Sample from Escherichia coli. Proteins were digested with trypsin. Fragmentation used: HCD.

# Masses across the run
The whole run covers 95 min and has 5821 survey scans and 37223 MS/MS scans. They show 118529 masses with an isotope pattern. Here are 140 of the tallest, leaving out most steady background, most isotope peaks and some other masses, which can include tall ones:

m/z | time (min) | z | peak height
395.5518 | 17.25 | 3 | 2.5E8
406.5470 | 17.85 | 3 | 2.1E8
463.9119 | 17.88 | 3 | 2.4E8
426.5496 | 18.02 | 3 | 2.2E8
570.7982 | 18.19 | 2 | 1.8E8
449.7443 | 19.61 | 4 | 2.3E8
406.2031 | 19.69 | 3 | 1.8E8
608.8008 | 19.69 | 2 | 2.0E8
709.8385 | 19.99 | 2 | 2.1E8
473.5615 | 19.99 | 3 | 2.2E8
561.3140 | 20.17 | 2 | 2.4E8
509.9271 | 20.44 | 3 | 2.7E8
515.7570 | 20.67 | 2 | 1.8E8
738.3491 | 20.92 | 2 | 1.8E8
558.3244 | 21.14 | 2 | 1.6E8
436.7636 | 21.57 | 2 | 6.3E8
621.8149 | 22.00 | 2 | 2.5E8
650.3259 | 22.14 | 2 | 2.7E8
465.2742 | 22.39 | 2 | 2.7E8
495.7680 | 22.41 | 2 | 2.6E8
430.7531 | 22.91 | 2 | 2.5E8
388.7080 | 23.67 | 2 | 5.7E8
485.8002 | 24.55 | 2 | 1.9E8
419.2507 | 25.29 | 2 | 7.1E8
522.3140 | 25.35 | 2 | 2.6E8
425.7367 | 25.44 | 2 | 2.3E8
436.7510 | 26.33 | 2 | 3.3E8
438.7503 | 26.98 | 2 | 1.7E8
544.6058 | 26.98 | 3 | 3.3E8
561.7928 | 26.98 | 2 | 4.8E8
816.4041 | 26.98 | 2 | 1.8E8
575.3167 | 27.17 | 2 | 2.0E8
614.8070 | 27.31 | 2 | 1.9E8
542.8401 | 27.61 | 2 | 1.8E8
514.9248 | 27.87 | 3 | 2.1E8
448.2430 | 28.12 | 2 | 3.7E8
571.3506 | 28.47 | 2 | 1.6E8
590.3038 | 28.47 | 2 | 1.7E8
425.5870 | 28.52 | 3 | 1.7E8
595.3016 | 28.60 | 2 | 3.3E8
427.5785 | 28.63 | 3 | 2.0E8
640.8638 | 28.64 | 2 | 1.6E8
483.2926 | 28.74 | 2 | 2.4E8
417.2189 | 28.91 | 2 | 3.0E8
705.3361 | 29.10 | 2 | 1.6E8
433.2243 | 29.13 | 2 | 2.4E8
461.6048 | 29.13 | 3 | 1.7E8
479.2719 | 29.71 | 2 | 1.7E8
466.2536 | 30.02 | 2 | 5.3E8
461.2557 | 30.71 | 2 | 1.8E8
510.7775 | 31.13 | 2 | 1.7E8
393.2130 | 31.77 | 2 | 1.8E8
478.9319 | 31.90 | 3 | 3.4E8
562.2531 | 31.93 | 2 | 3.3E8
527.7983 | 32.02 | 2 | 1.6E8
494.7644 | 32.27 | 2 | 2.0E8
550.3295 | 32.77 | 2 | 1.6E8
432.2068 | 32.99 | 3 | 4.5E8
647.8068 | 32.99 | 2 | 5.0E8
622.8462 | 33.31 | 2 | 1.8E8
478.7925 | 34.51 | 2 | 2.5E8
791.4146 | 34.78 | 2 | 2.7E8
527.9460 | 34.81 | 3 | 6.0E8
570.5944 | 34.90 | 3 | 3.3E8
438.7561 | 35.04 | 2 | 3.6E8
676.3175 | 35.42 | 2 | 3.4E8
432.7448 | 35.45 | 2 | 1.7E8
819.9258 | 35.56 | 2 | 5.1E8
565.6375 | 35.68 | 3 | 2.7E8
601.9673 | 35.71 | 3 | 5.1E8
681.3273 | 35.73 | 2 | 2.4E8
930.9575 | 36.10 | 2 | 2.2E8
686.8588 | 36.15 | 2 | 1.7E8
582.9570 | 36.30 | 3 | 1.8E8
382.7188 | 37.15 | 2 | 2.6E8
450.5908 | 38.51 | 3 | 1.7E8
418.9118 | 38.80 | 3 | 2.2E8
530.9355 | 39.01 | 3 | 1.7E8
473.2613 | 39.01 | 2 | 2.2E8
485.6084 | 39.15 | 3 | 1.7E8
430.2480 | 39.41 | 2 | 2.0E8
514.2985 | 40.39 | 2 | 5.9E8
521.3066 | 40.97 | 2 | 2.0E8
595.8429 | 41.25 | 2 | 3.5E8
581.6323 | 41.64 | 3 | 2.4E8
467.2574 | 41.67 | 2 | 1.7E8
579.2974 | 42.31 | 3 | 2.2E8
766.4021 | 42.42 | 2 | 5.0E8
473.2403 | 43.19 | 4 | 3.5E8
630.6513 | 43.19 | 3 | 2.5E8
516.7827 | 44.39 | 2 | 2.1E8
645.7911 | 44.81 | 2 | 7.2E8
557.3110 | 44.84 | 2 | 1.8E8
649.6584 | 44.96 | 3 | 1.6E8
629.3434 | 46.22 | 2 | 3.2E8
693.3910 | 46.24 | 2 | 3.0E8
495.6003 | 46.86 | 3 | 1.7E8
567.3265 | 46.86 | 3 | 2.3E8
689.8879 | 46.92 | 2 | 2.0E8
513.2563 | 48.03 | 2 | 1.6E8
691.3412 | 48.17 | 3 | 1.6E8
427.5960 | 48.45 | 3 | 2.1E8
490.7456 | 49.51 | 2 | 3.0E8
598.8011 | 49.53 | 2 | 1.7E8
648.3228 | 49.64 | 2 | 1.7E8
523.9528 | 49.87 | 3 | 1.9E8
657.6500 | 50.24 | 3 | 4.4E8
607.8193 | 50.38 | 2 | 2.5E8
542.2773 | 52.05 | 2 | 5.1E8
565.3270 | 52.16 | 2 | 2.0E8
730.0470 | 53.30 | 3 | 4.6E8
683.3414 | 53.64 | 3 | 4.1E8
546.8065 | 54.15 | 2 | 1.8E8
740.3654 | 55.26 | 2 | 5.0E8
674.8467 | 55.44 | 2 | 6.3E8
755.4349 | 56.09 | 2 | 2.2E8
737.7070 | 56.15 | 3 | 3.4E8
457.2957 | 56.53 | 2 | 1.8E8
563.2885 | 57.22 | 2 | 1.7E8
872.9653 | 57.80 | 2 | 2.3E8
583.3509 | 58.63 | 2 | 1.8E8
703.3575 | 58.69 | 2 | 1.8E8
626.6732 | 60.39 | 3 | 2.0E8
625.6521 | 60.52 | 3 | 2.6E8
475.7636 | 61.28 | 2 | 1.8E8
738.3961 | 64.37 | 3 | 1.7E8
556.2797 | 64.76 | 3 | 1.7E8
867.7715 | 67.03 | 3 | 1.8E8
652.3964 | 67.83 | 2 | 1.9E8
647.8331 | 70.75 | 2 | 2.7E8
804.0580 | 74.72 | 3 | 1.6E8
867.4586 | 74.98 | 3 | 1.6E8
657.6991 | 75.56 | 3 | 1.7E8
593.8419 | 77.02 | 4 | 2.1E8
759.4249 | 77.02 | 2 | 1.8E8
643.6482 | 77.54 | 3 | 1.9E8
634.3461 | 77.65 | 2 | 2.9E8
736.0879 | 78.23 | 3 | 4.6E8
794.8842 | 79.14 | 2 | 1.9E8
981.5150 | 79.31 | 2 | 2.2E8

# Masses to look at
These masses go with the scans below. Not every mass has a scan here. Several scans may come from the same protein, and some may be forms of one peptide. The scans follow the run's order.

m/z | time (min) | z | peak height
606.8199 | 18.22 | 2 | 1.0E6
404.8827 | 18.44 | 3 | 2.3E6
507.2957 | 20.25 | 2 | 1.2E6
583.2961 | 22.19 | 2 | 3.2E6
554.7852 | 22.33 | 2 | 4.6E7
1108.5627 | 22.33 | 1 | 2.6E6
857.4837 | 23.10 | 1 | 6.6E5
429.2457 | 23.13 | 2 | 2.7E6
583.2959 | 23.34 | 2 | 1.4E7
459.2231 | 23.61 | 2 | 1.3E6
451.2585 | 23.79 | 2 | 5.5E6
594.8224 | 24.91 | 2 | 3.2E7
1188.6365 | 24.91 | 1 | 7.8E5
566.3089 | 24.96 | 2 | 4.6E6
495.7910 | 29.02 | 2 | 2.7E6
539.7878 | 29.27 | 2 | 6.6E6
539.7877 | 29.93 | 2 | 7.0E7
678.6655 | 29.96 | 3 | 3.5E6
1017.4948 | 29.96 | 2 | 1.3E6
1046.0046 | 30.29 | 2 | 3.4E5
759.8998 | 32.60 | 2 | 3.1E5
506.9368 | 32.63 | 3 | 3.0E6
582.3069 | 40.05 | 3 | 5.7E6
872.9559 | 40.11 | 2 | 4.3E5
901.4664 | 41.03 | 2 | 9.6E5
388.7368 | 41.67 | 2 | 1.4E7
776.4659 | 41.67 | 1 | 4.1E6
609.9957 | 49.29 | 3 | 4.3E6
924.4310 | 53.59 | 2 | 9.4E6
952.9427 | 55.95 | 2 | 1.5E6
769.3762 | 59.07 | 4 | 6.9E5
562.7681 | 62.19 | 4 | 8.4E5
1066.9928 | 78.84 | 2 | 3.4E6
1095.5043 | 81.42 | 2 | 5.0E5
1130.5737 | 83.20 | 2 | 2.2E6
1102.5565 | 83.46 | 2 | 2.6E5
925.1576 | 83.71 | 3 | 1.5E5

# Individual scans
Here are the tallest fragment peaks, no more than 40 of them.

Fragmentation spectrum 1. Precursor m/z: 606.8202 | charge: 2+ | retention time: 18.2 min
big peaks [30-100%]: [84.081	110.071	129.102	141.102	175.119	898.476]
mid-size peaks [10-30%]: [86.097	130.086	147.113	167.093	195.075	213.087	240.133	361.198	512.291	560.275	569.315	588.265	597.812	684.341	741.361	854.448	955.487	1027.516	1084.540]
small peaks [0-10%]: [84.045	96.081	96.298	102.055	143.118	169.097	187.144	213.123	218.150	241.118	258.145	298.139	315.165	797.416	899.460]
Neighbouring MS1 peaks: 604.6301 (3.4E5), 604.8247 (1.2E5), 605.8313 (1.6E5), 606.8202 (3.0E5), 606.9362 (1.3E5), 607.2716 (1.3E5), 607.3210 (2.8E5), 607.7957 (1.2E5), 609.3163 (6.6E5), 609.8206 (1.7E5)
Explained peaks: 175.119 -> y1 | 569.315 -> y4 | 684.341 -> y5 | 741.361 -> y6 | 854.448 -> y7 | 955.487 -> y8 | 1084.540 -> y9 | 258.145 -> b2 | 240.133 -> b2-H2O | 241.118 -> b2-NH3 | 597.812 -> prec-H2O^2+ | 84.045 -> Imm-E-H2O | 84.081 -> Imm-K-NH3 | 86.097 -> Imm-L/I | 102.055 -> Imm-E | 110.071 -> Imm-H
What it could be:
1) KETLGDVTH[+57.0215]R (likely)
2) KETLGD[+57.0215]VTHR (long shot)
Same sequence; the site is what is uncertain.

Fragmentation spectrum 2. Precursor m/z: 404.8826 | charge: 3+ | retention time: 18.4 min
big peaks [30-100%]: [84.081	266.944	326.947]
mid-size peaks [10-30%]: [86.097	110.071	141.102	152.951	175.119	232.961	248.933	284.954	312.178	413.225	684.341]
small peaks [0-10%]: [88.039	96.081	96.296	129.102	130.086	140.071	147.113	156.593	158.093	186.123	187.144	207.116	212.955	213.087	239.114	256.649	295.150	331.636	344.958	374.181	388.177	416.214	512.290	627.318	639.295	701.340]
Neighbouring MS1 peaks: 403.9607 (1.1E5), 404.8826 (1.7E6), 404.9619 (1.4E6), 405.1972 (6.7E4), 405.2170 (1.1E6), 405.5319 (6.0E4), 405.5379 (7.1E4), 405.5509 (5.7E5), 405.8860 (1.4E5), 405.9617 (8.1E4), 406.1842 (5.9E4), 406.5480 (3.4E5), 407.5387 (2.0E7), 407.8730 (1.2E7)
Explained peaks: 175.119 -> y1 | 312.178 -> y2 | 156.593 -> y2^2+ | 413.225 -> y3 | 207.116 -> y3^2+ | 512.290 -> y4 | 256.649 -> y4^2+ | 627.318 -> y5 | 684.341 -> y6 | 186.123 -> b1 | 416.214 -> b3 | 701.340 -> b6 | 158.093 -> y1-NH3 | 295.150 -> y2-NH3 | 84.081 -> Imm-K-NH3 | 86.097 -> Imm-L/I | 88.039 -> Imm-D | 110.071 -> Imm-H
What it could be:
1) [+57.0215]-KETLGDVTHR (likely)
2) K[+57.0215]ETLGDVTHR (long shot)
Same sequence; the site is what is uncertain.

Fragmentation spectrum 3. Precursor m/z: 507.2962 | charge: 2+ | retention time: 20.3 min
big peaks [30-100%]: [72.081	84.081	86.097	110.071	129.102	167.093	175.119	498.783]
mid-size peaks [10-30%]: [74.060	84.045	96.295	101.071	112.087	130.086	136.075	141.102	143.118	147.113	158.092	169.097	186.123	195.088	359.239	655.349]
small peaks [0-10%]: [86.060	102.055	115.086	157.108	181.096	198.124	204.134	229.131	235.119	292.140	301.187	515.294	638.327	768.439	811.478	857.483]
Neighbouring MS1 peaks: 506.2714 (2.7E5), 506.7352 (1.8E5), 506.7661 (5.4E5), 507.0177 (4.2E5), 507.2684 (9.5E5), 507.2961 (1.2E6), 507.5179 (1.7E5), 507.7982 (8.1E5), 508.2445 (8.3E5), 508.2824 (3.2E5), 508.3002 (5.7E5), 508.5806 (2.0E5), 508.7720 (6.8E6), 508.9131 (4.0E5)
Explained peaks: 175.119 -> y1 | 359.239 -> y3 | 857.483 -> y8 | 655.349 -> b6 | 768.439 -> b7 | 157.108 -> y1-H2O | 158.092 -> y1-NH3 | 229.131 -> y2-NH3 | 638.327 -> b6-NH3 | 498.783 -> prec-NH3^2+ | 72.081 -> Imm-V | 84.045 -> Imm-E-H2O | 86.097 -> Imm-L/I | 101.071 -> Imm-Q | 102.055 -> Imm-E | 112.087 -> Imm-R-NH3
What it could be:
1) RAQVAELAR (near certain)

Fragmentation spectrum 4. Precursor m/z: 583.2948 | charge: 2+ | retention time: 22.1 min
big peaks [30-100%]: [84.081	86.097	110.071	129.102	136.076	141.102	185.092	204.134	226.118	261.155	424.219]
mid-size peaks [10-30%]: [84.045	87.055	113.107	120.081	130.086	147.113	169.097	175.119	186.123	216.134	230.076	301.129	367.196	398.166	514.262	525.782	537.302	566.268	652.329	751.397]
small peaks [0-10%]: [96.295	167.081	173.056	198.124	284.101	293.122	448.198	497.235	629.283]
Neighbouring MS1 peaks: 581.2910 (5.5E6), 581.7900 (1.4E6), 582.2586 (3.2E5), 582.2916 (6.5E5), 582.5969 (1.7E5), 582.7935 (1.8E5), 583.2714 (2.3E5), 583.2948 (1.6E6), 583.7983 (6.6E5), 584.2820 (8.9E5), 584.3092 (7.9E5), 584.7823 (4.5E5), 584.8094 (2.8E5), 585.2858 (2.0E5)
Explained peaks: none made
What it could be: no reliable match

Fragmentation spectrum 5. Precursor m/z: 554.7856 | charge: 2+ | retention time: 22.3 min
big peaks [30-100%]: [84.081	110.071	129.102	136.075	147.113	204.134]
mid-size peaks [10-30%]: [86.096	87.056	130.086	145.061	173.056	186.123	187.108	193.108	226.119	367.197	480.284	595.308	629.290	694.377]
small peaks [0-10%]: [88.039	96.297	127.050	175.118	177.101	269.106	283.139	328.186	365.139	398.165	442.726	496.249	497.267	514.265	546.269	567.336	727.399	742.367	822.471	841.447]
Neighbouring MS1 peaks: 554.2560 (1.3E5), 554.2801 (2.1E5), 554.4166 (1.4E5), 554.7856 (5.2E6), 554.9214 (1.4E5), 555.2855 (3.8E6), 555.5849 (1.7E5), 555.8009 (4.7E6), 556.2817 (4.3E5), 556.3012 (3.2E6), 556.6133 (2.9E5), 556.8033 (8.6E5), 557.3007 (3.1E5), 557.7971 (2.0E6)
Explained peaks: 147.113 -> y1 | 204.134 -> y2 | 367.197 -> y3 | 480.284 -> y4 | 595.308 -> y5 | 694.377 -> y6 | 822.471 -> y7 | 497.267 -> y9^2+ | 173.056 -> b2 | 514.265 -> b5 | 629.290 -> b6 | 742.367 -> b7 | 129.102 -> y1-H2O | 130.086 -> y1-NH3 | 186.123 -> y2-H2O | 187.108 -> y2-NH3 | 398.165 -> b4-NH3 | 496.249 -> b5-H2O | 88.039 -> a1 | 145.061 -> a2 | 546.269 -> prec-NH3^2+ | 328.186 -> internal VDL | 84.081 -> Imm-K-NH3 | 86.096 -> Imm-L/I | 87.056 -> Imm-N | 136.075 -> Imm-Y
What it could be:
1) DGNKVDLYGK (near certain)

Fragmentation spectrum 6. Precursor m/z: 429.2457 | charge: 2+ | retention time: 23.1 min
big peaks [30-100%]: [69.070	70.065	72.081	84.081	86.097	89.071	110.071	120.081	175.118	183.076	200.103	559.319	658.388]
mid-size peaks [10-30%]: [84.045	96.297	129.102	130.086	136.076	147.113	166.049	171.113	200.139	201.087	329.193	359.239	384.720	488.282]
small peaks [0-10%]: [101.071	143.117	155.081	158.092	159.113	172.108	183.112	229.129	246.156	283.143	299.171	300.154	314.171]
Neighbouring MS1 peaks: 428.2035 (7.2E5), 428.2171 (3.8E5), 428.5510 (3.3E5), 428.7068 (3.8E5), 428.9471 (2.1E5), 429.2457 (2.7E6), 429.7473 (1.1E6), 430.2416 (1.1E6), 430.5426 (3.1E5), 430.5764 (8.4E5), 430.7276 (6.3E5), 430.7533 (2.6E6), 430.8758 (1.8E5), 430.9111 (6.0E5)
Explained peaks: 175.118 -> y1 | 246.156 -> y2 | 359.239 -> y3 | 488.282 -> y4 | 559.319 -> y5 | 658.388 -> y6 | 200.103 -> b2 | 299.171 -> b3 | 158.092 -> y1-NH3 | 229.129 -> y2-NH3 | 384.720 -> y7-H2O^2+ | 183.076 -> b2-NH3 | 172.108 -> a2 | 143.117 -> internal VA-CO | 171.113 -> internal VA | 201.087 -> internal AE | 300.154 -> internal VAE | 314.171 -> internal AEL | 72.081 -> Imm-V | 84.045 -> Imm-E-H2O | 86.097 -> Imm-L/I | 101.071 -> Imm-Q
What it could be:
1) AQVAELAR (near certain)

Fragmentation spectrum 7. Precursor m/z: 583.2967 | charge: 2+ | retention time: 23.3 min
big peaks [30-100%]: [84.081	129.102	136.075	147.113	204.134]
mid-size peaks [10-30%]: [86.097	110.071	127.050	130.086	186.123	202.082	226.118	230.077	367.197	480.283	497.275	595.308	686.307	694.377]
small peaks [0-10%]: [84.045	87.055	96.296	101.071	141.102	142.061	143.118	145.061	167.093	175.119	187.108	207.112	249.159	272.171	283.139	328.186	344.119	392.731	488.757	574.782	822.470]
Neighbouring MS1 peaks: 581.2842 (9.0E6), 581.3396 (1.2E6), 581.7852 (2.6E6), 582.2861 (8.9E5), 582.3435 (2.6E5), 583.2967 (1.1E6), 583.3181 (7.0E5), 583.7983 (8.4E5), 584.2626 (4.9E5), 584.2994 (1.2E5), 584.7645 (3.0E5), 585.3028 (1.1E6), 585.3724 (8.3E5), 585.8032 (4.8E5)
Compared with scan 5, this peptide measures about 57.02 Da heavier. The peaks in common include that scan's y1, y2, y3, y4, y5, y6, y7 and y9^2+. Moved by the same mass: that scan's b2 to 230.077, b6 to 686.307.
Explained peaks: 147.113 -> y1 | 204.134 -> y2 | 367.197 -> y3 | 480.283 -> y4 | 595.308 -> y5 | 694.377 -> y6 | 822.470 -> y7 | 497.275 -> y9^2+ | 230.077 -> b2 | 344.119 -> b3 | 686.307 -> b6 | 129.102 -> y1-H2O | 130.086 -> y1-NH3 | 186.123 -> y2-H2O | 187.108 -> y2-NH3 | 488.757 -> y9-NH3^2+ | 145.061 -> a1 | 202.082 -> a2 | 574.782 -> prec-NH3^2+ | 328.186 -> internal VDL | 84.081 -> Imm-K-NH3 | 86.097 -> Imm-L/I | 87.055 -> Imm-N | 136.075 -> Imm-Y
What it could be:
1) [+57.0215]-DGNKVDLYGK (very likely)

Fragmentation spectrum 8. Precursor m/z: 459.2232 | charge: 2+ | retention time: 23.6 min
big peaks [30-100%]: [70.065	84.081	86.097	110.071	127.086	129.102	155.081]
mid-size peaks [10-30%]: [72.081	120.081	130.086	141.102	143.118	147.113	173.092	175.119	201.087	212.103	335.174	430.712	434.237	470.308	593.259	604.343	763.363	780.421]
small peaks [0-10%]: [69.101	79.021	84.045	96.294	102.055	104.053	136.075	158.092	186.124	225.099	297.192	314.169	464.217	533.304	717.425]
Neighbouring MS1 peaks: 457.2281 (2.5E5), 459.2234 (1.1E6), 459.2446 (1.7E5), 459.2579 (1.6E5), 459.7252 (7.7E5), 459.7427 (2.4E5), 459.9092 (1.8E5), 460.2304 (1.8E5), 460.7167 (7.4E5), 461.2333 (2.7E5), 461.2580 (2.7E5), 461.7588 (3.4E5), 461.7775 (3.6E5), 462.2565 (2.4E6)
Explained peaks: 147.113 -> y1 | 335.174 -> y3 | 464.217 -> y4 | 593.259 -> y5 | 763.363 -> y7 | 430.712 -> y8^2+ | 155.081 -> b2 | 212.103 -> b3 | 129.102 -> y1-H2O | 130.086 -> y1-NH3 | 127.086 -> a2 | 70.065 -> Imm-P | 84.045 -> Imm-E-H2O | 84.081 -> Imm-K-NH3 | 86.097 -> Imm-L/I | 102.055 -> Imm-E | 104.053 -> Imm-M
What it could be:
1) GPGLEEGMK (near certain)

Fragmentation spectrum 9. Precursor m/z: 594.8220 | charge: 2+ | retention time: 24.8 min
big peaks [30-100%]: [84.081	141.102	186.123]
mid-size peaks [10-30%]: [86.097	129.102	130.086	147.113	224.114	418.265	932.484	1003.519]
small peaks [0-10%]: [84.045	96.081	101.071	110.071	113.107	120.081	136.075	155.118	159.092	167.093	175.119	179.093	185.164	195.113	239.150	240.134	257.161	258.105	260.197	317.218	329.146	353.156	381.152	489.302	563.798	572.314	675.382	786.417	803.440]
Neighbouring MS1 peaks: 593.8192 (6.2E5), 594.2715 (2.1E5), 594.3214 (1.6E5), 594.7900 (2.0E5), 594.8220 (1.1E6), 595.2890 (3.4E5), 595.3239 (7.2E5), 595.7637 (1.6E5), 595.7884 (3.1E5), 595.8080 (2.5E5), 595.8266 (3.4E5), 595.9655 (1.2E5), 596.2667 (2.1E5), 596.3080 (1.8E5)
Explained peaks: 147.113 -> y1 | 260.197 -> y2 | 317.218 -> y3 | 418.265 -> y4 | 489.302 -> y5 | 675.382 -> y6 | 803.440 -> y7 | 932.484 -> y8 | 1003.519 -> y9 | 186.123 -> b1 | 257.161 -> b2 | 129.102 -> y1-H2O | 130.086 -> y1-NH3 | 786.417 -> y7-NH3 | 239.150 -> b2-H2O | 240.134 -> b2-NH3 | 329.146 -> internal AEQ | 84.045 -> Imm-E-H2O | 84.081 -> Imm-K-NH3 | 86.097 -> Imm-L/I | 101.071 -> Imm-Q | 159.092 -> Imm-W
What it could be:
1) [+57.0215]-KAEQWATGLK (very likely)

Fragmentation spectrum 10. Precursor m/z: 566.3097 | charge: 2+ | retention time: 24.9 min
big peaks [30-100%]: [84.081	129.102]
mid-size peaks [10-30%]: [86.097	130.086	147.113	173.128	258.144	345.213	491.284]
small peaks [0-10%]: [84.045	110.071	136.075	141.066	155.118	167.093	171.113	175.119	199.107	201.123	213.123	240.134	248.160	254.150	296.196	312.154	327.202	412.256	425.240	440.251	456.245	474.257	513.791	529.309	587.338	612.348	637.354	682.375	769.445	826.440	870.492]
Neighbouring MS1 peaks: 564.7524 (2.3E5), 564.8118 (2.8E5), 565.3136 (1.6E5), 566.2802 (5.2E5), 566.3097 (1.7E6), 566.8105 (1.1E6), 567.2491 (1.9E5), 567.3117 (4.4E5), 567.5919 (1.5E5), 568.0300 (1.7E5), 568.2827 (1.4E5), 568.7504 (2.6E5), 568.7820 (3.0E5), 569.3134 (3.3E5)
Explained peaks: 147.113 -> y1 | 129.102 -> y1-H2O | 130.086 -> y1-NH3 | 312.154 -> b3-NH3 | 84.045 -> Imm-E-H2O | 84.081 -> Imm-K-NH3 | 86.097 -> Imm-L/I
What it could be:
1) KAEQWATGLK (toss-up)

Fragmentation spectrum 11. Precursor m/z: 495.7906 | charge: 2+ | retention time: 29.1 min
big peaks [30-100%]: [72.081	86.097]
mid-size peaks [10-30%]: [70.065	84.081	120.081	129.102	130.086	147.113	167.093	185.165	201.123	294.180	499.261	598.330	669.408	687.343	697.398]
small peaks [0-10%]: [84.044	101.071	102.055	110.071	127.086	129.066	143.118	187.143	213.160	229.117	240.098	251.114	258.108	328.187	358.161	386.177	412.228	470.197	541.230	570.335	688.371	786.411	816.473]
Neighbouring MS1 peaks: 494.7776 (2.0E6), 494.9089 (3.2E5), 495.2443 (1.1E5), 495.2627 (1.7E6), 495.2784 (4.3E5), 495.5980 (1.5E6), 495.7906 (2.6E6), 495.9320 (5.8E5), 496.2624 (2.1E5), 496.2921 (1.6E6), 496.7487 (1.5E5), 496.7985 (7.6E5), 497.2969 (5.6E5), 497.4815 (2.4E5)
Explained peaks: 147.113 -> y1 | 294.180 -> y2 | 386.177 -> b3 | 499.261 -> b4 | 598.330 -> b5 | 697.398 -> b6 | 129.102 -> y1-H2O | 130.086 -> y1-NH3 | 570.335 -> a5 | 669.408 -> a6 | 185.165 -> internal IV-CO | 201.123 -> internal DI-CO | 213.160 -> internal IV | 229.117 -> internal DI | 328.187 -> internal DIV | 72.081 -> Imm-V | 84.081 -> Imm-K-NH3 | 86.097 -> Imm-L/I | 120.081 -> Imm-F
What it could be:
1) [+57.0215]-RGDIVVFK (toss-up)
2) RGD[+57.0215]IVVFK (long shot)
Same sequence; the site is what is uncertain.

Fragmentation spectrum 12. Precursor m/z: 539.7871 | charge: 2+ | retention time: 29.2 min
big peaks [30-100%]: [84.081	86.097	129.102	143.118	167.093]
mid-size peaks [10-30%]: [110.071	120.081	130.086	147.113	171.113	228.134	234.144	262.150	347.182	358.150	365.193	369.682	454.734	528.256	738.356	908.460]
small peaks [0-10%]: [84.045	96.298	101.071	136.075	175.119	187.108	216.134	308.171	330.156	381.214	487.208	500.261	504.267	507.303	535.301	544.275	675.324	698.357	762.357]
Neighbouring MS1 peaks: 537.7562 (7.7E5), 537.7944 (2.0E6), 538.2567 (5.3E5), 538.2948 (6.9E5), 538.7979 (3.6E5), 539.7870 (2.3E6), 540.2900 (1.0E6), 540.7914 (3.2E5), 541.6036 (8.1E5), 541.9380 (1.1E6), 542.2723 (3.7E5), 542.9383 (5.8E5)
Explained peaks: 147.113 -> y1 | 234.144 -> y2 | 381.214 -> y3 | 544.275 -> y4 | 738.356 -> y5 | 369.682 -> y5^2+ | 908.460 -> y7 | 454.734 -> y7^2+ | 504.267 -> y8^2+ | 171.113 -> b2 | 228.134 -> b3 | 535.301 -> b5 | 698.357 -> b6 | 129.102 -> y1-H2O | 130.086 -> y1-NH3 | 216.134 -> y2-H2O | 143.118 -> a2 | 507.303 -> a5 | 308.171 -> internal LH[+57.0215] | 330.156 -> internal H[+57.0215]Y-CO | 358.150 -> internal H[+57.0215]Y | 365.193 -> internal GLH[+57.0215] | 528.256 -> internal GLH[+57.0215]Y | 84.081 -> Imm-K-NH3 | 86.097 -> Imm-L/I | 110.071 -> Imm-H | 120.081 -> Imm-F | 136.075 -> Imm-Y
What it could be:
1) AVGLH[+57.0215]YFSK (very likely)

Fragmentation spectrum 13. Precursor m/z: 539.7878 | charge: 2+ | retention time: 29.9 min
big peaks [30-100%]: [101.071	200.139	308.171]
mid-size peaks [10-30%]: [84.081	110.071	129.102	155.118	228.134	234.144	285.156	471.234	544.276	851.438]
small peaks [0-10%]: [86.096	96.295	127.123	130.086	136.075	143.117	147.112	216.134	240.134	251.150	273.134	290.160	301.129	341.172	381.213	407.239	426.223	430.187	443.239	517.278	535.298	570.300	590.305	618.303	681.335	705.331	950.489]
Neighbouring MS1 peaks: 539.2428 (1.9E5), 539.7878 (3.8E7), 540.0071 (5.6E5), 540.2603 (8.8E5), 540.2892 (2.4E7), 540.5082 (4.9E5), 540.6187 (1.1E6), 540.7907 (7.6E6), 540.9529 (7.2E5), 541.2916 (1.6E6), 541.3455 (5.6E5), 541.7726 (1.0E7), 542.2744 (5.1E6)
The same precursor as scan 12. A modification may sit on another residue here, which would move the fragments between the two sites. Shared peaks include that scan's b5, y1, y2, y3 and y4.
Explained peaks: 147.112 -> y1 | 234.144 -> y2 | 381.213 -> y3 | 544.276 -> y4 | 681.335 -> y5 | 341.172 -> y5^2+ | 851.438 -> y7 | 426.223 -> y7^2+ | 228.134 -> b2 | 285.156 -> b3 | 535.298 -> b5 | 129.102 -> y1-H2O | 130.086 -> y1-NH3 | 216.134 -> y2-H2O | 101.071 -> a1 | 200.139 -> a2 | 251.150 -> internal LH | 273.134 -> internal HY-CO | 301.129 -> internal HY | 308.171 -> internal GLH | 407.239 -> internal VGLH | 471.234 -> internal GLHY | 84.081 -> Imm-K-NH3 | 86.096 -> Imm-L/I | 110.071 -> Imm-H | 136.075 -> Imm-Y
What it could be:
1) [+57.0215]-AVGLHYFSK (likely)

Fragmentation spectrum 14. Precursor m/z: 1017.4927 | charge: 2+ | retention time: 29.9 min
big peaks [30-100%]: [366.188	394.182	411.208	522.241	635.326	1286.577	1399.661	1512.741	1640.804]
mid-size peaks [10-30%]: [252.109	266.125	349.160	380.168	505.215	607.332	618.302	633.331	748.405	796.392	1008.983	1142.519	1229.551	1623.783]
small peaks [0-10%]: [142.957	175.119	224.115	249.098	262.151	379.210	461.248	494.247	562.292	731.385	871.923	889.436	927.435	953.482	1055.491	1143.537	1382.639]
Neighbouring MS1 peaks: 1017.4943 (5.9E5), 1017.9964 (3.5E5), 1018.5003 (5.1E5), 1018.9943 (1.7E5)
Explained peaks: 175.119 -> y1 | 262.151 -> y2 | 461.248 -> y4 | 562.292 -> y5 | 633.331 -> y6 | 796.392 -> y7 | 927.435 -> y8 | 1055.491 -> y9 | 1142.519 -> y10 | 1229.551 -> y11 | 1286.577 -> y12 | 1399.661 -> y13 | 1512.741 -> y14 | 1640.804 -> y15 | 889.436 -> y16^2+ | 394.182 -> b4 | 522.241 -> b5 | 635.326 -> b6 | 748.405 -> b7 | 1382.639 -> y13-NH3 | 1623.783 -> y15-NH3 | 505.215 -> b5-NH3 | 618.302 -> b6-NH3 | 731.385 -> b7-NH3 | 366.188 -> a4 | 494.247 -> a5 | 607.332 -> a6 | 1008.983 -> prec-NH3^2+ | 224.115 -> internal NH-CO | 252.109 -> internal NH | 266.125 -> internal HQ | 379.210 -> internal HQI | 380.168 -> internal NHQ
What it could be:
1) AANHQIIGSSQMYATAQSR (near certain)

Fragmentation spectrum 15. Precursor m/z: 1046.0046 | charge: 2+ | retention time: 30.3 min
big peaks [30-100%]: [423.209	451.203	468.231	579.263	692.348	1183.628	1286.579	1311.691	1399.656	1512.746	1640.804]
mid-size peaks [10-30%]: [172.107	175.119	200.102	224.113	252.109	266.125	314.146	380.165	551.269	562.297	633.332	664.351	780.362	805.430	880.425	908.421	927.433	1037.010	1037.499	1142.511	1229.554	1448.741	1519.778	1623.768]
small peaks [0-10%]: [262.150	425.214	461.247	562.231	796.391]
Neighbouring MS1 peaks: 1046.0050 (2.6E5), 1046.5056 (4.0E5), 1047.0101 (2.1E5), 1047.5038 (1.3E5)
Relative to scan 14, the neutral mass is about 57.02 Da heavier. Shared peaks include scan 14's y7, y8, y10, y11, y12, y13, y14 and y15. Shifted by that mass: scan 14's b4 to 451.203, b5 to 579.263, b6 to 692.348, b7 to 805.430.
Explained peaks: 175.119 -> y1 | 262.150 -> y2 | 461.247 -> y4 | 562.297 -> y5 | 633.332 -> y6 | 796.391 -> y7 | 927.433 -> y8 | 1142.511 -> y10 | 1229.554 -> y11 | 1286.579 -> y12 | 1399.656 -> y13 | 1512.746 -> y14 | 1640.804 -> y15 | 200.102 -> b2 | 314.146 -> b3 | 451.203 -> b4 | 579.263 -> b5 | 692.348 -> b6 | 805.430 -> b7 | 1623.768 -> y15-NH3 | 880.425 -> y16-H2O^2+ | 562.231 -> b5-NH3 | 172.107 -> a2 | 423.209 -> a4 | 551.269 -> a5 | 664.351 -> a6 | 1037.010 -> prec-H2O^2+ | 1037.499 -> prec-NH3^2+ | 224.113 -> internal NH-CO | 252.109 -> internal NH | 266.125 -> internal HQ | 380.165 -> internal NHQ
What it could be:
1) [+57.0215]-AANHQIIGSSQMYATAQSR (likely)

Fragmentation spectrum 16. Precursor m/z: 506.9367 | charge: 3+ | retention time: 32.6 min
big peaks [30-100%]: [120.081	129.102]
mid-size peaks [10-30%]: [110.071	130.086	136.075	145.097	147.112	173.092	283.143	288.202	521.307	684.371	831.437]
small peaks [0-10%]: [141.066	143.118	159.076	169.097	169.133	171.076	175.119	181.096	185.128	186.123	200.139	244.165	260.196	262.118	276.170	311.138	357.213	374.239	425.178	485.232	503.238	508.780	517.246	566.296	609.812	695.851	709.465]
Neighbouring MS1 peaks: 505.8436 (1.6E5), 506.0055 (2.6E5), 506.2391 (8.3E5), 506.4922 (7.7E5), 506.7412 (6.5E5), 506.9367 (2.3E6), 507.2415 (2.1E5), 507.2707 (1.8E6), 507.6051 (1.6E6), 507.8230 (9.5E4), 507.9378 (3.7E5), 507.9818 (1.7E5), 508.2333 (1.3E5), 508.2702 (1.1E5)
Explained peaks: 147.112 -> y1 | 260.196 -> y2 | 374.239 -> y3 | 521.307 -> y4 | 684.371 -> y5 | 831.437 -> y6 | 508.780 -> y8^2+ | 566.296 -> y9^2+ | 609.812 -> y10^2+ | 695.851 -> y12^2+ | 129.102 -> y1-H2O | 130.086 -> y1-NH3 | 357.213 -> y3-NH3 | 485.232 -> b5-H2O | 141.066 -> internal AS-H2O | 145.097 -> internal TA-CO | 159.076 -> internal AS | 173.092 -> internal TA | 186.123 -> internal GK | 262.118 -> internal FN | 276.170 -> internal KF | 283.143 -> internal FY-CO | 311.138 -> internal FY | 425.178 -> internal YFN | 120.081 -> Imm-F | 136.075 -> Imm-Y
What it could be:
1) KTASN[+0.9840]GKFYFNLK (near certain)

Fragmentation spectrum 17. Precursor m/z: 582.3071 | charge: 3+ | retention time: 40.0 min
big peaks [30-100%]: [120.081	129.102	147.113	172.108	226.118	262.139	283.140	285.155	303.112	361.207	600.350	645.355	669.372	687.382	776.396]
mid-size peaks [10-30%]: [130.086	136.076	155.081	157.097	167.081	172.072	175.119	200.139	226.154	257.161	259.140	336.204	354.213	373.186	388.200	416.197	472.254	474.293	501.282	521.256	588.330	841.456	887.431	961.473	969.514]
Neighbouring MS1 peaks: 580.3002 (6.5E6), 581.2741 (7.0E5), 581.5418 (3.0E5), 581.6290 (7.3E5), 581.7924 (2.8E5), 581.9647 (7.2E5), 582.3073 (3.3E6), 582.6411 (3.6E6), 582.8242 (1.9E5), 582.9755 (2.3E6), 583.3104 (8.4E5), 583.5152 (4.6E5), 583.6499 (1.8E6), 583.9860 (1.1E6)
Explained peaks: 147.113 -> y1 | 262.139 -> y2 | 361.207 -> y3 | 474.293 -> y4 | 588.330 -> y5 | 645.355 -> y6 | 776.396 -> y7 | 961.473 -> y9 | 226.154 -> b2 | 354.213 -> b3 | 501.282 -> b4 | 600.350 -> b5 | 687.382 -> b6 | 841.456 -> b8 | 969.514 -> b9 | 129.102 -> y1-H2O | 130.086 -> y1-NH3 | 887.431 -> y8-NH3 | 521.256 -> y10-NH3^2+ | 336.204 -> b3-H2O | 669.372 -> b6-H2O | 155.081 -> internal PG | 172.072 -> internal GN | 226.118 -> internal PQ | 283.140 -> internal PGQ | 285.155 -> internal GNI | 303.112 -> internal MGN | 373.186 -> internal PQF | 416.197 -> internal MGNI | 472.254 -> internal PQFV | 120.081 -> Imm-F
What it could be:
1) KPQFVSPGQMGNIVDK (near certain)

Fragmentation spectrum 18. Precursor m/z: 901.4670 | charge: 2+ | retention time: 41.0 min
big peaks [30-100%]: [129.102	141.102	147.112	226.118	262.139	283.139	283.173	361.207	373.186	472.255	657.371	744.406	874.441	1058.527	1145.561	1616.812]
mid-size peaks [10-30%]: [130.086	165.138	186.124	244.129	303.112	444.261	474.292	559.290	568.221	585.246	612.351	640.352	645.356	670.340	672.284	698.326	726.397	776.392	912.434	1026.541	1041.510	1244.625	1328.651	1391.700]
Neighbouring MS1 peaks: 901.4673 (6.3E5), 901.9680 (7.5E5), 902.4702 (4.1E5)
Relative to scan 17, the neutral mass is about 57.02 Da heavier. Recurring here: scan 17's y1, y2, y3, y4, y6 and y7. Moved by the same mass: scan 17's b2 to 283.173, b5 to 657.371, b6 to 744.406, b9 to 1026.541.
Explained peaks: 147.112 -> y1 | 262.139 -> y2 | 361.207 -> y3 | 474.292 -> y4 | 645.356 -> y6 | 776.392 -> y7 | 1058.527 -> y10 | 1145.561 -> y11 | 1244.625 -> y12 | 1391.700 -> y13 | 1616.812 -> y15 | 186.124 -> b1 | 283.173 -> b2 | 657.371 -> b5 | 744.406 -> b6 | 1026.541 -> b9 | 1328.651 -> b12 | 129.102 -> y1-H2O | 130.086 -> y1-NH3 | 244.129 -> y2-H2O | 1041.510 -> y10-NH3 | 640.352 -> b5-NH3 | 726.397 -> b6-H2O | 226.118 -> internal PQ | 283.139 -> internal PGQ | 303.112 -> internal MGN | 373.186 -> internal PQF | 472.255 -> internal PQFV | 559.290 -> internal PQFVS | 585.246 -> internal PGQMGN
What it could be:
1) [+57.0215]-KPQFVSPGQMGNIVDK (likely)
2) K[+57.0215]PQFVSPGQMGNIVDK (long shot)
Same sequence; the site is what is uncertain.

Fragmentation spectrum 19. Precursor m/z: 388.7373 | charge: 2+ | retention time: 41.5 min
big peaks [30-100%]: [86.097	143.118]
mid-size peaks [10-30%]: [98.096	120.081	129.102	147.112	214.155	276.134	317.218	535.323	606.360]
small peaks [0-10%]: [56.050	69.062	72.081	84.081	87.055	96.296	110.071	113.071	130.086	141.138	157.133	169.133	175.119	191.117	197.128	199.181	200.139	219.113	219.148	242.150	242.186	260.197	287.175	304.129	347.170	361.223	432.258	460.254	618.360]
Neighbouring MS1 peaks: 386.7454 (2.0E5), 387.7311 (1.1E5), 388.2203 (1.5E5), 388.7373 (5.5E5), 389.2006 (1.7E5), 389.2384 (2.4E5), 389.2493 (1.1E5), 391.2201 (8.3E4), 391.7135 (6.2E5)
Explained peaks: 147.112 -> y1 | 260.197 -> y2 | 317.218 -> y3 | 535.323 -> y5 | 606.360 -> y6 | 242.150 -> b2 | 460.254 -> b4 | 129.102 -> y1-H2O | 130.086 -> y1-NH3 | 242.186 -> y2-H2O | 143.118 -> a1 | 214.155 -> a2 | 361.223 -> a3 | 432.258 -> a4 | 191.117 -> internal AF-CO | 219.113 -> internal AF | 276.134 -> internal FAG | 347.170 -> internal AFAG | 84.081 -> Imm-K-NH3 | 86.097 -> Imm-L/I | 120.081 -> Imm-F
What it could be:
1) [+57.0215]-LAFAGLK (very likely)

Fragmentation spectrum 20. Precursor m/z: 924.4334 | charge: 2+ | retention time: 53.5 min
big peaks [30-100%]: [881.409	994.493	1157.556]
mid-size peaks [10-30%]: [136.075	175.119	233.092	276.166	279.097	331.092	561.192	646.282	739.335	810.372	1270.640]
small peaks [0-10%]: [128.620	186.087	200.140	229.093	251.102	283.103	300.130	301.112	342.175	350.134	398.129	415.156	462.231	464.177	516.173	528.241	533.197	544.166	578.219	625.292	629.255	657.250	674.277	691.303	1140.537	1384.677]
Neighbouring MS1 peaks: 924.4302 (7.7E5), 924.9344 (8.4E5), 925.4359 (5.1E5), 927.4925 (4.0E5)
Explained peaks: 175.119 -> y1 | 276.166 -> y2 | 462.231 -> y4 | 625.292 -> y5 | 739.335 -> y6 | 810.372 -> y7 | 881.409 -> y8 | 994.493 -> y9 | 1157.556 -> y10 | 1270.640 -> y11 | 1384.677 -> y12 | 279.097 -> b2 | 350.134 -> b3 | 464.177 -> b4 | 578.219 -> b5 | 691.303 -> b6 | 1140.537 -> y10-NH3 | 561.192 -> b5-NH3 | 674.277 -> b6-NH3 | 251.102 -> a2 | 186.087 -> internal AN | 229.093 -> internal NN | 300.130 -> internal ANN | 301.112 -> internal DAN | 342.175 -> internal NNI | 415.156 -> internal DANN | 136.075 -> Imm-Y
What it could be:
1) YDANNIYLAANYGETR (near certain)

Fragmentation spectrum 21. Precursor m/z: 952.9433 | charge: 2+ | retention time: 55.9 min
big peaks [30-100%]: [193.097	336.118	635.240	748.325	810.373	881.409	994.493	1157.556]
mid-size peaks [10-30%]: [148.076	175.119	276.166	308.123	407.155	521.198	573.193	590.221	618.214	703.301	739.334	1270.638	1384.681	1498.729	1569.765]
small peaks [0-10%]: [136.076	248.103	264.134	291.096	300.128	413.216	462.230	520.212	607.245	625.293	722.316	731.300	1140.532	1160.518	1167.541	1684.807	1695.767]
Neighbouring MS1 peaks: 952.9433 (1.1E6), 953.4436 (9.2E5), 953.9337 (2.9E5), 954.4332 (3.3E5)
Against scan 20, this peptide measures about 57.02 Da heavier. Shared peaks include scan 20's y5, y6, y7, y8, y9, y10, y11 and y12. Moved by the same mass: scan 20's b2 to 336.118, b3 to 407.155, b4 to 521.198, b5 to 635.240, b6 to 748.325.
Explained peaks: 175.119 -> y1 | 276.166 -> y2 | 462.230 -> y4 | 625.293 -> y5 | 739.334 -> y6 | 810.373 -> y7 | 881.409 -> y8 | 994.493 -> y9 | 1157.556 -> y10 | 1270.638 -> y11 | 1384.681 -> y12 | 1498.729 -> y13 | 1569.765 -> y14 | 336.118 -> b2 | 407.155 -> b3 | 521.198 -> b4 | 635.240 -> b5 | 748.325 -> b6 | 722.316 -> y6-NH3 | 1140.532 -> y10-NH3 | 618.214 -> b5-NH3 | 731.300 -> b6-NH3 | 193.097 -> a1 | 308.123 -> a2 | 607.245 -> a5 | 300.128 -> internal ANN | 413.216 -> internal ANNI | 136.076 -> Imm-Y
What it could be:
1) [+57.0215]-YDANNIYLAANYGETR (likely)
2) YD[+57.0215]ANNIYLAANYGETR (long shot)
Same sequence; the site is what is uncertain.

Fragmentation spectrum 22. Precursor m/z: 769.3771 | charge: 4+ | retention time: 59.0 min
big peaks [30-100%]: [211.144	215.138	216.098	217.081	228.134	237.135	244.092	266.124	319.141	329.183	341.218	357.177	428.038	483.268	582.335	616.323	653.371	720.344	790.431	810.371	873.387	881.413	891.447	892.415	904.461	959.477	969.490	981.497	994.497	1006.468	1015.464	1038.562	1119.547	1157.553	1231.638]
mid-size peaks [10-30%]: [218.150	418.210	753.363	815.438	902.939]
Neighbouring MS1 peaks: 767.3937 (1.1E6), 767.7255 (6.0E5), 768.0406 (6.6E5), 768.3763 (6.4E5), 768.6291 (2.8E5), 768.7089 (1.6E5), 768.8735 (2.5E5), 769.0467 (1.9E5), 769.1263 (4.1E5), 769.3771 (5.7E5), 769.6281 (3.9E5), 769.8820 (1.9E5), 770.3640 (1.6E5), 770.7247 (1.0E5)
Explained peaks: 810.371 -> y7 | 881.413 -> y8 | 994.497 -> y9 | 1157.553 -> y10 | 329.183 -> b3 | 753.363 -> b12^2+ | 902.939 -> b15^2+ | 959.477 -> b16^2+
What it could be:
1) KAEQWATGLK[+114.0317]YDANNIYLAANYGETR (long shot)
2) K[+114.0317]AEQWATGLKYDANNIYLAANYGETR (long shot)
Same sequence; the site is what is uncertain.

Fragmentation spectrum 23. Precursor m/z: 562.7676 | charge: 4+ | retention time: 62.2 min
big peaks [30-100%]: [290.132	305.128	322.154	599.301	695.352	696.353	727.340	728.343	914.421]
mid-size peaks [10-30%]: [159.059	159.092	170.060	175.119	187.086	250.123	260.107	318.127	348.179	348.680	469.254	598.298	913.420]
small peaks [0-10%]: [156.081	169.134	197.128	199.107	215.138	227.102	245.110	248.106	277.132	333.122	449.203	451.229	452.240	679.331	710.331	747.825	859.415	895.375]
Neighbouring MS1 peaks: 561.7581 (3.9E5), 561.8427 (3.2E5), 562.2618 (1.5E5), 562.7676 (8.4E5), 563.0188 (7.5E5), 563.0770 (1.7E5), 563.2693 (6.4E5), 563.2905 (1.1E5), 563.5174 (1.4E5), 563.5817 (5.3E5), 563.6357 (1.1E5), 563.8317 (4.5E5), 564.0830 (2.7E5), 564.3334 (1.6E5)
Explained peaks: 175.119 -> y1 | 895.375 -> y5 | 747.825 -> y10^2+
What it could be:
1) VSGNSPVIFDVTHALQC[+305.0682]R (long shot)

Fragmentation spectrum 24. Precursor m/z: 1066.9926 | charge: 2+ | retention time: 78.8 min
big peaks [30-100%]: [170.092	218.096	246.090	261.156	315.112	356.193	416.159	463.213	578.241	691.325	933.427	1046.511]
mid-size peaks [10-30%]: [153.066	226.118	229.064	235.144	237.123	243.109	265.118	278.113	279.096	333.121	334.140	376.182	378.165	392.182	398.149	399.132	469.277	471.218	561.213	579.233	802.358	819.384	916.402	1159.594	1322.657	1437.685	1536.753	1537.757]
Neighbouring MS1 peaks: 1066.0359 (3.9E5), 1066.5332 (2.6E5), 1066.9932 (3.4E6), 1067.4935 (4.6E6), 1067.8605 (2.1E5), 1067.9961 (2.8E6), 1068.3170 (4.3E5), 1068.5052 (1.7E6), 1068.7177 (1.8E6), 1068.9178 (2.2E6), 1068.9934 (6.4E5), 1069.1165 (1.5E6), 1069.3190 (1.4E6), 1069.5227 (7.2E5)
Explained peaks: 261.156 -> y2 | 376.182 -> y3 | 463.213 -> y4 | 578.241 -> y5 | 691.325 -> y6 | 819.384 -> y7 | 933.427 -> y8 | 1046.511 -> y9 | 1159.594 -> y10 | 1322.657 -> y11 | 1437.685 -> y12 | 1536.753 -> y13 | 246.090 -> b2 | 333.121 -> b3 | 561.213 -> y5-NH3 | 802.358 -> y7-NH3 | 916.402 -> y8-NH3 | 229.064 -> b2-NH3 | 315.112 -> b3-H2O | 416.159 -> b4-H2O | 218.096 -> a2 | 237.123 -> internal TY-CO | 243.109 -> internal NQ | 265.118 -> internal TY | 279.096 -> internal DY | 356.193 -> internal INQ | 378.165 -> internal YVD | 392.182 -> internal DYI | 469.277 -> internal IINQ | 471.218 -> internal NQID | 1537.757 -> y13 13C
What it could be:
1) NMSTYVDYIINQIDSDNK (near certain)

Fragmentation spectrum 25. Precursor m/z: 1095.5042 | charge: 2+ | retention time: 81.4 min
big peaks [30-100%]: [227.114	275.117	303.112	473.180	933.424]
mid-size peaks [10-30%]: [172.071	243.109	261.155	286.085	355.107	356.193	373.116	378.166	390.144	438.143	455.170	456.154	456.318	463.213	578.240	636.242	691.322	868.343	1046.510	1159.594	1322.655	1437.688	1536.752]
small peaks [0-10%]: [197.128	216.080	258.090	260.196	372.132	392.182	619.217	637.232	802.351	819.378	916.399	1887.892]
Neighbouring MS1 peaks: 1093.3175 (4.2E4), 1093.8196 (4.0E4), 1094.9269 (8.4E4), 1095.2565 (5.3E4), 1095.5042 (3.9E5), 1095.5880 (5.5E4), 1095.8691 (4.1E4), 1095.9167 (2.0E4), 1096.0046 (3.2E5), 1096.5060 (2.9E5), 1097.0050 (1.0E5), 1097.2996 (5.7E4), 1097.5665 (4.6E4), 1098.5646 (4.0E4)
Against scan 24, this peptide measures about 57.02 Da heavier. The peaks in common include scan 24's y6, y7, y8, y9, y10, y11, y12 and y13. Shifted by that mass: that scan's b2 to 303.112, b3 to 390.144.
Explained peaks: 261.155 -> y2 | 463.213 -> y4 | 578.240 -> y5 | 691.322 -> y6 | 819.378 -> y7 | 933.424 -> y8 | 1046.510 -> y9 | 1159.594 -> y10 | 1322.655 -> y11 | 1437.688 -> y12 | 1536.752 -> y13 | 1887.892 -> y16 | 172.071 -> b1 | 303.112 -> b2 | 390.144 -> b3 | 868.343 -> b7 | 802.351 -> y7-NH3 | 916.399 -> y8-NH3 | 286.085 -> b2-NH3 | 372.132 -> b3-H2O | 373.116 -> b3-NH3 | 473.180 -> b4-H2O | 636.242 -> b5-H2O | 637.232 -> b5-NH3 | 275.117 -> a2 | 243.109 -> internal NQ | 356.193 -> internal INQ | 378.166 -> internal YVD | 392.182 -> internal DYI
What it could be:
1) [+57.0215]-NMSTYVDYIINQIDSDNK (very likely)

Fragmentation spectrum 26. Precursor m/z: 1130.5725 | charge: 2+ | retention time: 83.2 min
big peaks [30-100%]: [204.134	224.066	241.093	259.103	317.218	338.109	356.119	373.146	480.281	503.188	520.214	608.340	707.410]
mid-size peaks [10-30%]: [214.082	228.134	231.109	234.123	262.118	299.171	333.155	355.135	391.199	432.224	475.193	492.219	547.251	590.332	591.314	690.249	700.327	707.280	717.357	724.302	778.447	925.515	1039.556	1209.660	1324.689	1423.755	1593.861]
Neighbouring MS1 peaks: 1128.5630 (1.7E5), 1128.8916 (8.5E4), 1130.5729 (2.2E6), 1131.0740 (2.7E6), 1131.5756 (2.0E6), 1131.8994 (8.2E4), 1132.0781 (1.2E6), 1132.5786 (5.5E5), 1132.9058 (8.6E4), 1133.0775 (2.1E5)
Explained peaks: 204.134 -> y2 | 317.218 -> y3 | 480.281 -> y4 | 608.340 -> y5 | 707.410 -> y6 | 778.447 -> y7 | 925.515 -> y8 | 1039.556 -> y9 | 1209.660 -> y11 | 1324.689 -> y12 | 1423.755 -> y13 | 1593.861 -> y15 | 259.103 -> b2 | 373.146 -> b3 | 520.214 -> b4 | 724.302 -> b6 | 591.314 -> y5-NH3 | 241.093 -> b2-H2O | 355.135 -> b3-H2O | 356.119 -> b3-NH3 | 503.188 -> b4-NH3 | 707.280 -> b6-NH3 | 231.109 -> a2 | 492.219 -> a4 | 228.134 -> internal LN | 234.123 -> internal NF-CO | 262.118 -> internal NF | 299.171 -> internal AVQ | 333.155 -> internal NFA | 391.199 -> internal VQY | 432.224 -> internal GLNF
What it could be:
1) [+57.0215]-NSNFFGLVDGLNFAVQYLGK (likely)

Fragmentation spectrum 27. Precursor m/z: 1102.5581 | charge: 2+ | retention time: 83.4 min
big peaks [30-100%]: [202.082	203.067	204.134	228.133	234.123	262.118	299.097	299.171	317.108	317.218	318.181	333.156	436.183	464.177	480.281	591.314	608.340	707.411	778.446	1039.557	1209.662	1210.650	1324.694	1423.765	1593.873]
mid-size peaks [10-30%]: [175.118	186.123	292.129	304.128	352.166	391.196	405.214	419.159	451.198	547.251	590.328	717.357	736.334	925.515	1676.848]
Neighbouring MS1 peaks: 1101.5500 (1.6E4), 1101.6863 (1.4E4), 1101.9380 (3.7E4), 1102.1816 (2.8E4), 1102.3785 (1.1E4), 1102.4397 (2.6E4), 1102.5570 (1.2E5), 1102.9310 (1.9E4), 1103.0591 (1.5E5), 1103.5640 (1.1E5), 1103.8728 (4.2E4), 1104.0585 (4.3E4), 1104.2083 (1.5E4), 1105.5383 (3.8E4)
Explained peaks: 204.134 -> y2 | 317.218 -> y3 | 480.281 -> y4 | 608.340 -> y5 | 707.411 -> y6 | 778.446 -> y7 | 925.515 -> y8 | 1039.557 -> y9 | 1209.662 -> y11 | 1324.694 -> y12 | 1423.765 -> y13 | 1593.873 -> y15 | 202.082 -> b2 | 317.108 -> b3 | 464.177 -> b4 | 186.123 -> y2-H2O | 591.314 -> y5-NH3 | 299.097 -> b3-H2O | 436.183 -> a4 | 203.067 -> internal SN[+0.9840] | 228.133 -> internal LN | 234.123 -> internal NF-CO | 262.118 -> internal NF | 292.129 -> internal QY | 299.171 -> internal AVQ | 318.181 -> internal FGL | 333.156 -> internal NFA | 352.166 -> internal FFG | 391.196 -> internal VQY | 405.214 -> internal QYL
What it could be:
1) NSN[+0.9840]FFGLVDGLNFAVQYLGK (likely)
2) N[+0.9840]SNFFGLVDGLNFAVQYLGK (long shot)
Same sequence; the site is what is uncertain.

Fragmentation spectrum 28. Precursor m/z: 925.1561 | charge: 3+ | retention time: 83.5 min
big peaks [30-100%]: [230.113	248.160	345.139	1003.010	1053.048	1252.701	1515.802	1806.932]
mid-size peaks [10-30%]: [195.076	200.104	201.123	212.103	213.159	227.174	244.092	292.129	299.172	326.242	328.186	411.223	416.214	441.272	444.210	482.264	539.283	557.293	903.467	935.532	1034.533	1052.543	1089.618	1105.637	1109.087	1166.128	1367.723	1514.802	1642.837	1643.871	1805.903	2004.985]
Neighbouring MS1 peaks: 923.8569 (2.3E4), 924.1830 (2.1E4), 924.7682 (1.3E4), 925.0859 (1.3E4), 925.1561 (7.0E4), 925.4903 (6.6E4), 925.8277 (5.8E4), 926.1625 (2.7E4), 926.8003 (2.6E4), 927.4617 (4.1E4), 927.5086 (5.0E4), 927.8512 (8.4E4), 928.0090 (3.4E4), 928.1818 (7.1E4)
Explained peaks: 248.160 -> y2 | 411.223 -> y3 | 482.264 -> y4 | 935.532 -> y8 | 1105.637 -> y10 | 1252.701 -> y11 | 1367.723 -> y12 | 1514.802 -> y13 | 1642.837 -> y14 | 1805.903 -> y15 | 903.467 -> y15^2+ | 1003.010 -> y17^2+ | 1052.543 -> y18^2+ | 1109.087 -> y19^2+ | 230.113 -> b2 | 345.139 -> b3 | 444.210 -> b4 | 557.293 -> b5 | 212.103 -> b2-H2O | 539.283 -> b5-H2O | 416.214 -> a4 | 200.104 -> internal AQ | 201.123 -> internal SI | 213.159 -> internal VL | 227.174 -> internal LL | 244.092 -> internal QD | 292.129 -> internal QY | 299.172 -> internal VAQ | 326.242 -> internal VLL | 328.186 -> internal DVL | 441.272 -> internal DVLL | 1053.048 -> y18^2+ 13C | 1515.802 -> y13 13C
What it could be:
1) TQDVLLVAQYQFDFGLRPSIAYTK (near certain)

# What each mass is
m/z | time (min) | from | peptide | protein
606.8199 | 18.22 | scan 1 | KETLGDVTH[+57.0215]R (uncertain) | lepB, if the peptide is right
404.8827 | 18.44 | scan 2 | [+57.0215]-KETLGDVTHR (site uncertain) | lepB
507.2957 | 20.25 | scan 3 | RAQVAELAR | kdsA
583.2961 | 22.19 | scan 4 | unassigned | -
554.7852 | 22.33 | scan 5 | DGNKVDLYGK | ompF
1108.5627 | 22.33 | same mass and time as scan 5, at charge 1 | DGNKVDLYGK | ompF
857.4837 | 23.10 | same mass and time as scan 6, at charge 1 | AQVAELAR | kdsA
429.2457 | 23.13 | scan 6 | AQVAELAR | kdsA
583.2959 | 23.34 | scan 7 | [+57.0215]-DGNKVDLYGK | ompF
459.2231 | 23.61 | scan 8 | GPGLEEGMK | kdsA
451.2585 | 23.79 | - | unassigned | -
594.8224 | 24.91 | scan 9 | [+57.0215]-KAEQWATGLK | ompF
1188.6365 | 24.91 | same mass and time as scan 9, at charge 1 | [+57.0215]-KAEQWATGLK | ompF
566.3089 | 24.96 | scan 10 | KAEQWATGLK (uncertain) | ompF, if the peptide is right
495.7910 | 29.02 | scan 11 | [+57.0215]-RGDIVVFK (uncertain) | lepB, if the peptide is right
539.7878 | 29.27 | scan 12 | AVGLH[+57.0215]YFSK | ompF
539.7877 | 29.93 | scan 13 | [+57.0215]-AVGLHYFSK (uncertain) | ompF, if the peptide is right
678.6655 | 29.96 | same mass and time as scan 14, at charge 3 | AANHQIIGSSQMYATAQSR | yegP
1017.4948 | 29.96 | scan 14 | AANHQIIGSSQMYATAQSR | yegP
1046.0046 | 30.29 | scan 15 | [+57.0215]-AANHQIIGSSQMYATAQSR (uncertain) | yegP, if the peptide is right
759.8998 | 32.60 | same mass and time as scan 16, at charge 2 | KTASN[+0.9840]GKFYFNLK | yegP
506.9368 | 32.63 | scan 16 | KTASN[+0.9840]GKFYFNLK | yegP
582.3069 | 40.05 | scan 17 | KPQFVSPGQMGNIVDK | kdsA
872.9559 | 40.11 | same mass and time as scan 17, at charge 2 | KPQFVSPGQMGNIVDK | kdsA
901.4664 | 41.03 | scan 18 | [+57.0215]-KPQFVSPGQMGNIVDK (site uncertain) | kdsA
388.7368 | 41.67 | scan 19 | [+57.0215]-LAFAGLK | ompF (or a close relative)
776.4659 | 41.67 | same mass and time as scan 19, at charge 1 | [+57.0215]-LAFAGLK | ompF (or a close relative)
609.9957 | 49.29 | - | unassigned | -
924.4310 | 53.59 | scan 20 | YDANNIYLAANYGETR | ompF
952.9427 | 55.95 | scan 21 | [+57.0215]-YDANNIYLAANYGETR (uncertain) | ompF, if the peptide is right
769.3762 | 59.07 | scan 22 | KAEQWATGLK[+114.0317]YDANNIYLAANYGETR (only a guess) | ompF, if the peptide is right
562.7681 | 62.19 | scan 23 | VSGNSPVIFDVTHALQC[+305.0682]R (only a guess) | kdsA, if the peptide is right
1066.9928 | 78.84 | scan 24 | NMSTYVDYIINQIDSDNK | ompF
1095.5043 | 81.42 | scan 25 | [+57.0215]-NMSTYVDYIINQIDSDNK | ompF
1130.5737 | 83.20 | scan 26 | [+57.0215]-NSNFFGLVDGLNFAVQYLGK (uncertain) | ompF, if the peptide is right
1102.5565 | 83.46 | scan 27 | NSN[+0.9840]FFGLVDGLNFAVQYLGK (site uncertain) | ompF
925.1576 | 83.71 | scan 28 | TQDVLLVAQYQFDFGLRPSIAYTK | ompF

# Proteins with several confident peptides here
- Scans 3, 6, 8, 17 and 18: 4 peptides of 2-dehydro-3-deoxyphosphooctonate aldolase (kdsA, Q8XDE7). These scans cover residues 71-79, 139-154 and 218-226 of its 284 residues. Scan 23 may belong here too.
- Scans 5, 7, 9, 12, 19, 20, 24, 25, 27 and 28: 8 peptides of Outer membrane porin F (ompF, P02931). These scans cover residues 29-47, 105-111, 163-182, 232-257, 276-299 and 328-345 of its 362 residues. 1 of the peptides could also come from a close relative. Scans 10, 13, 21, 22 and 26 may belong here too.
- Scans 14 and 16: 2 peptides of UPF0339 protein YegP (yegP, Q8X7I0). These scans cover residues 59-90 of its 110 residues. Scan 15 may belong here too.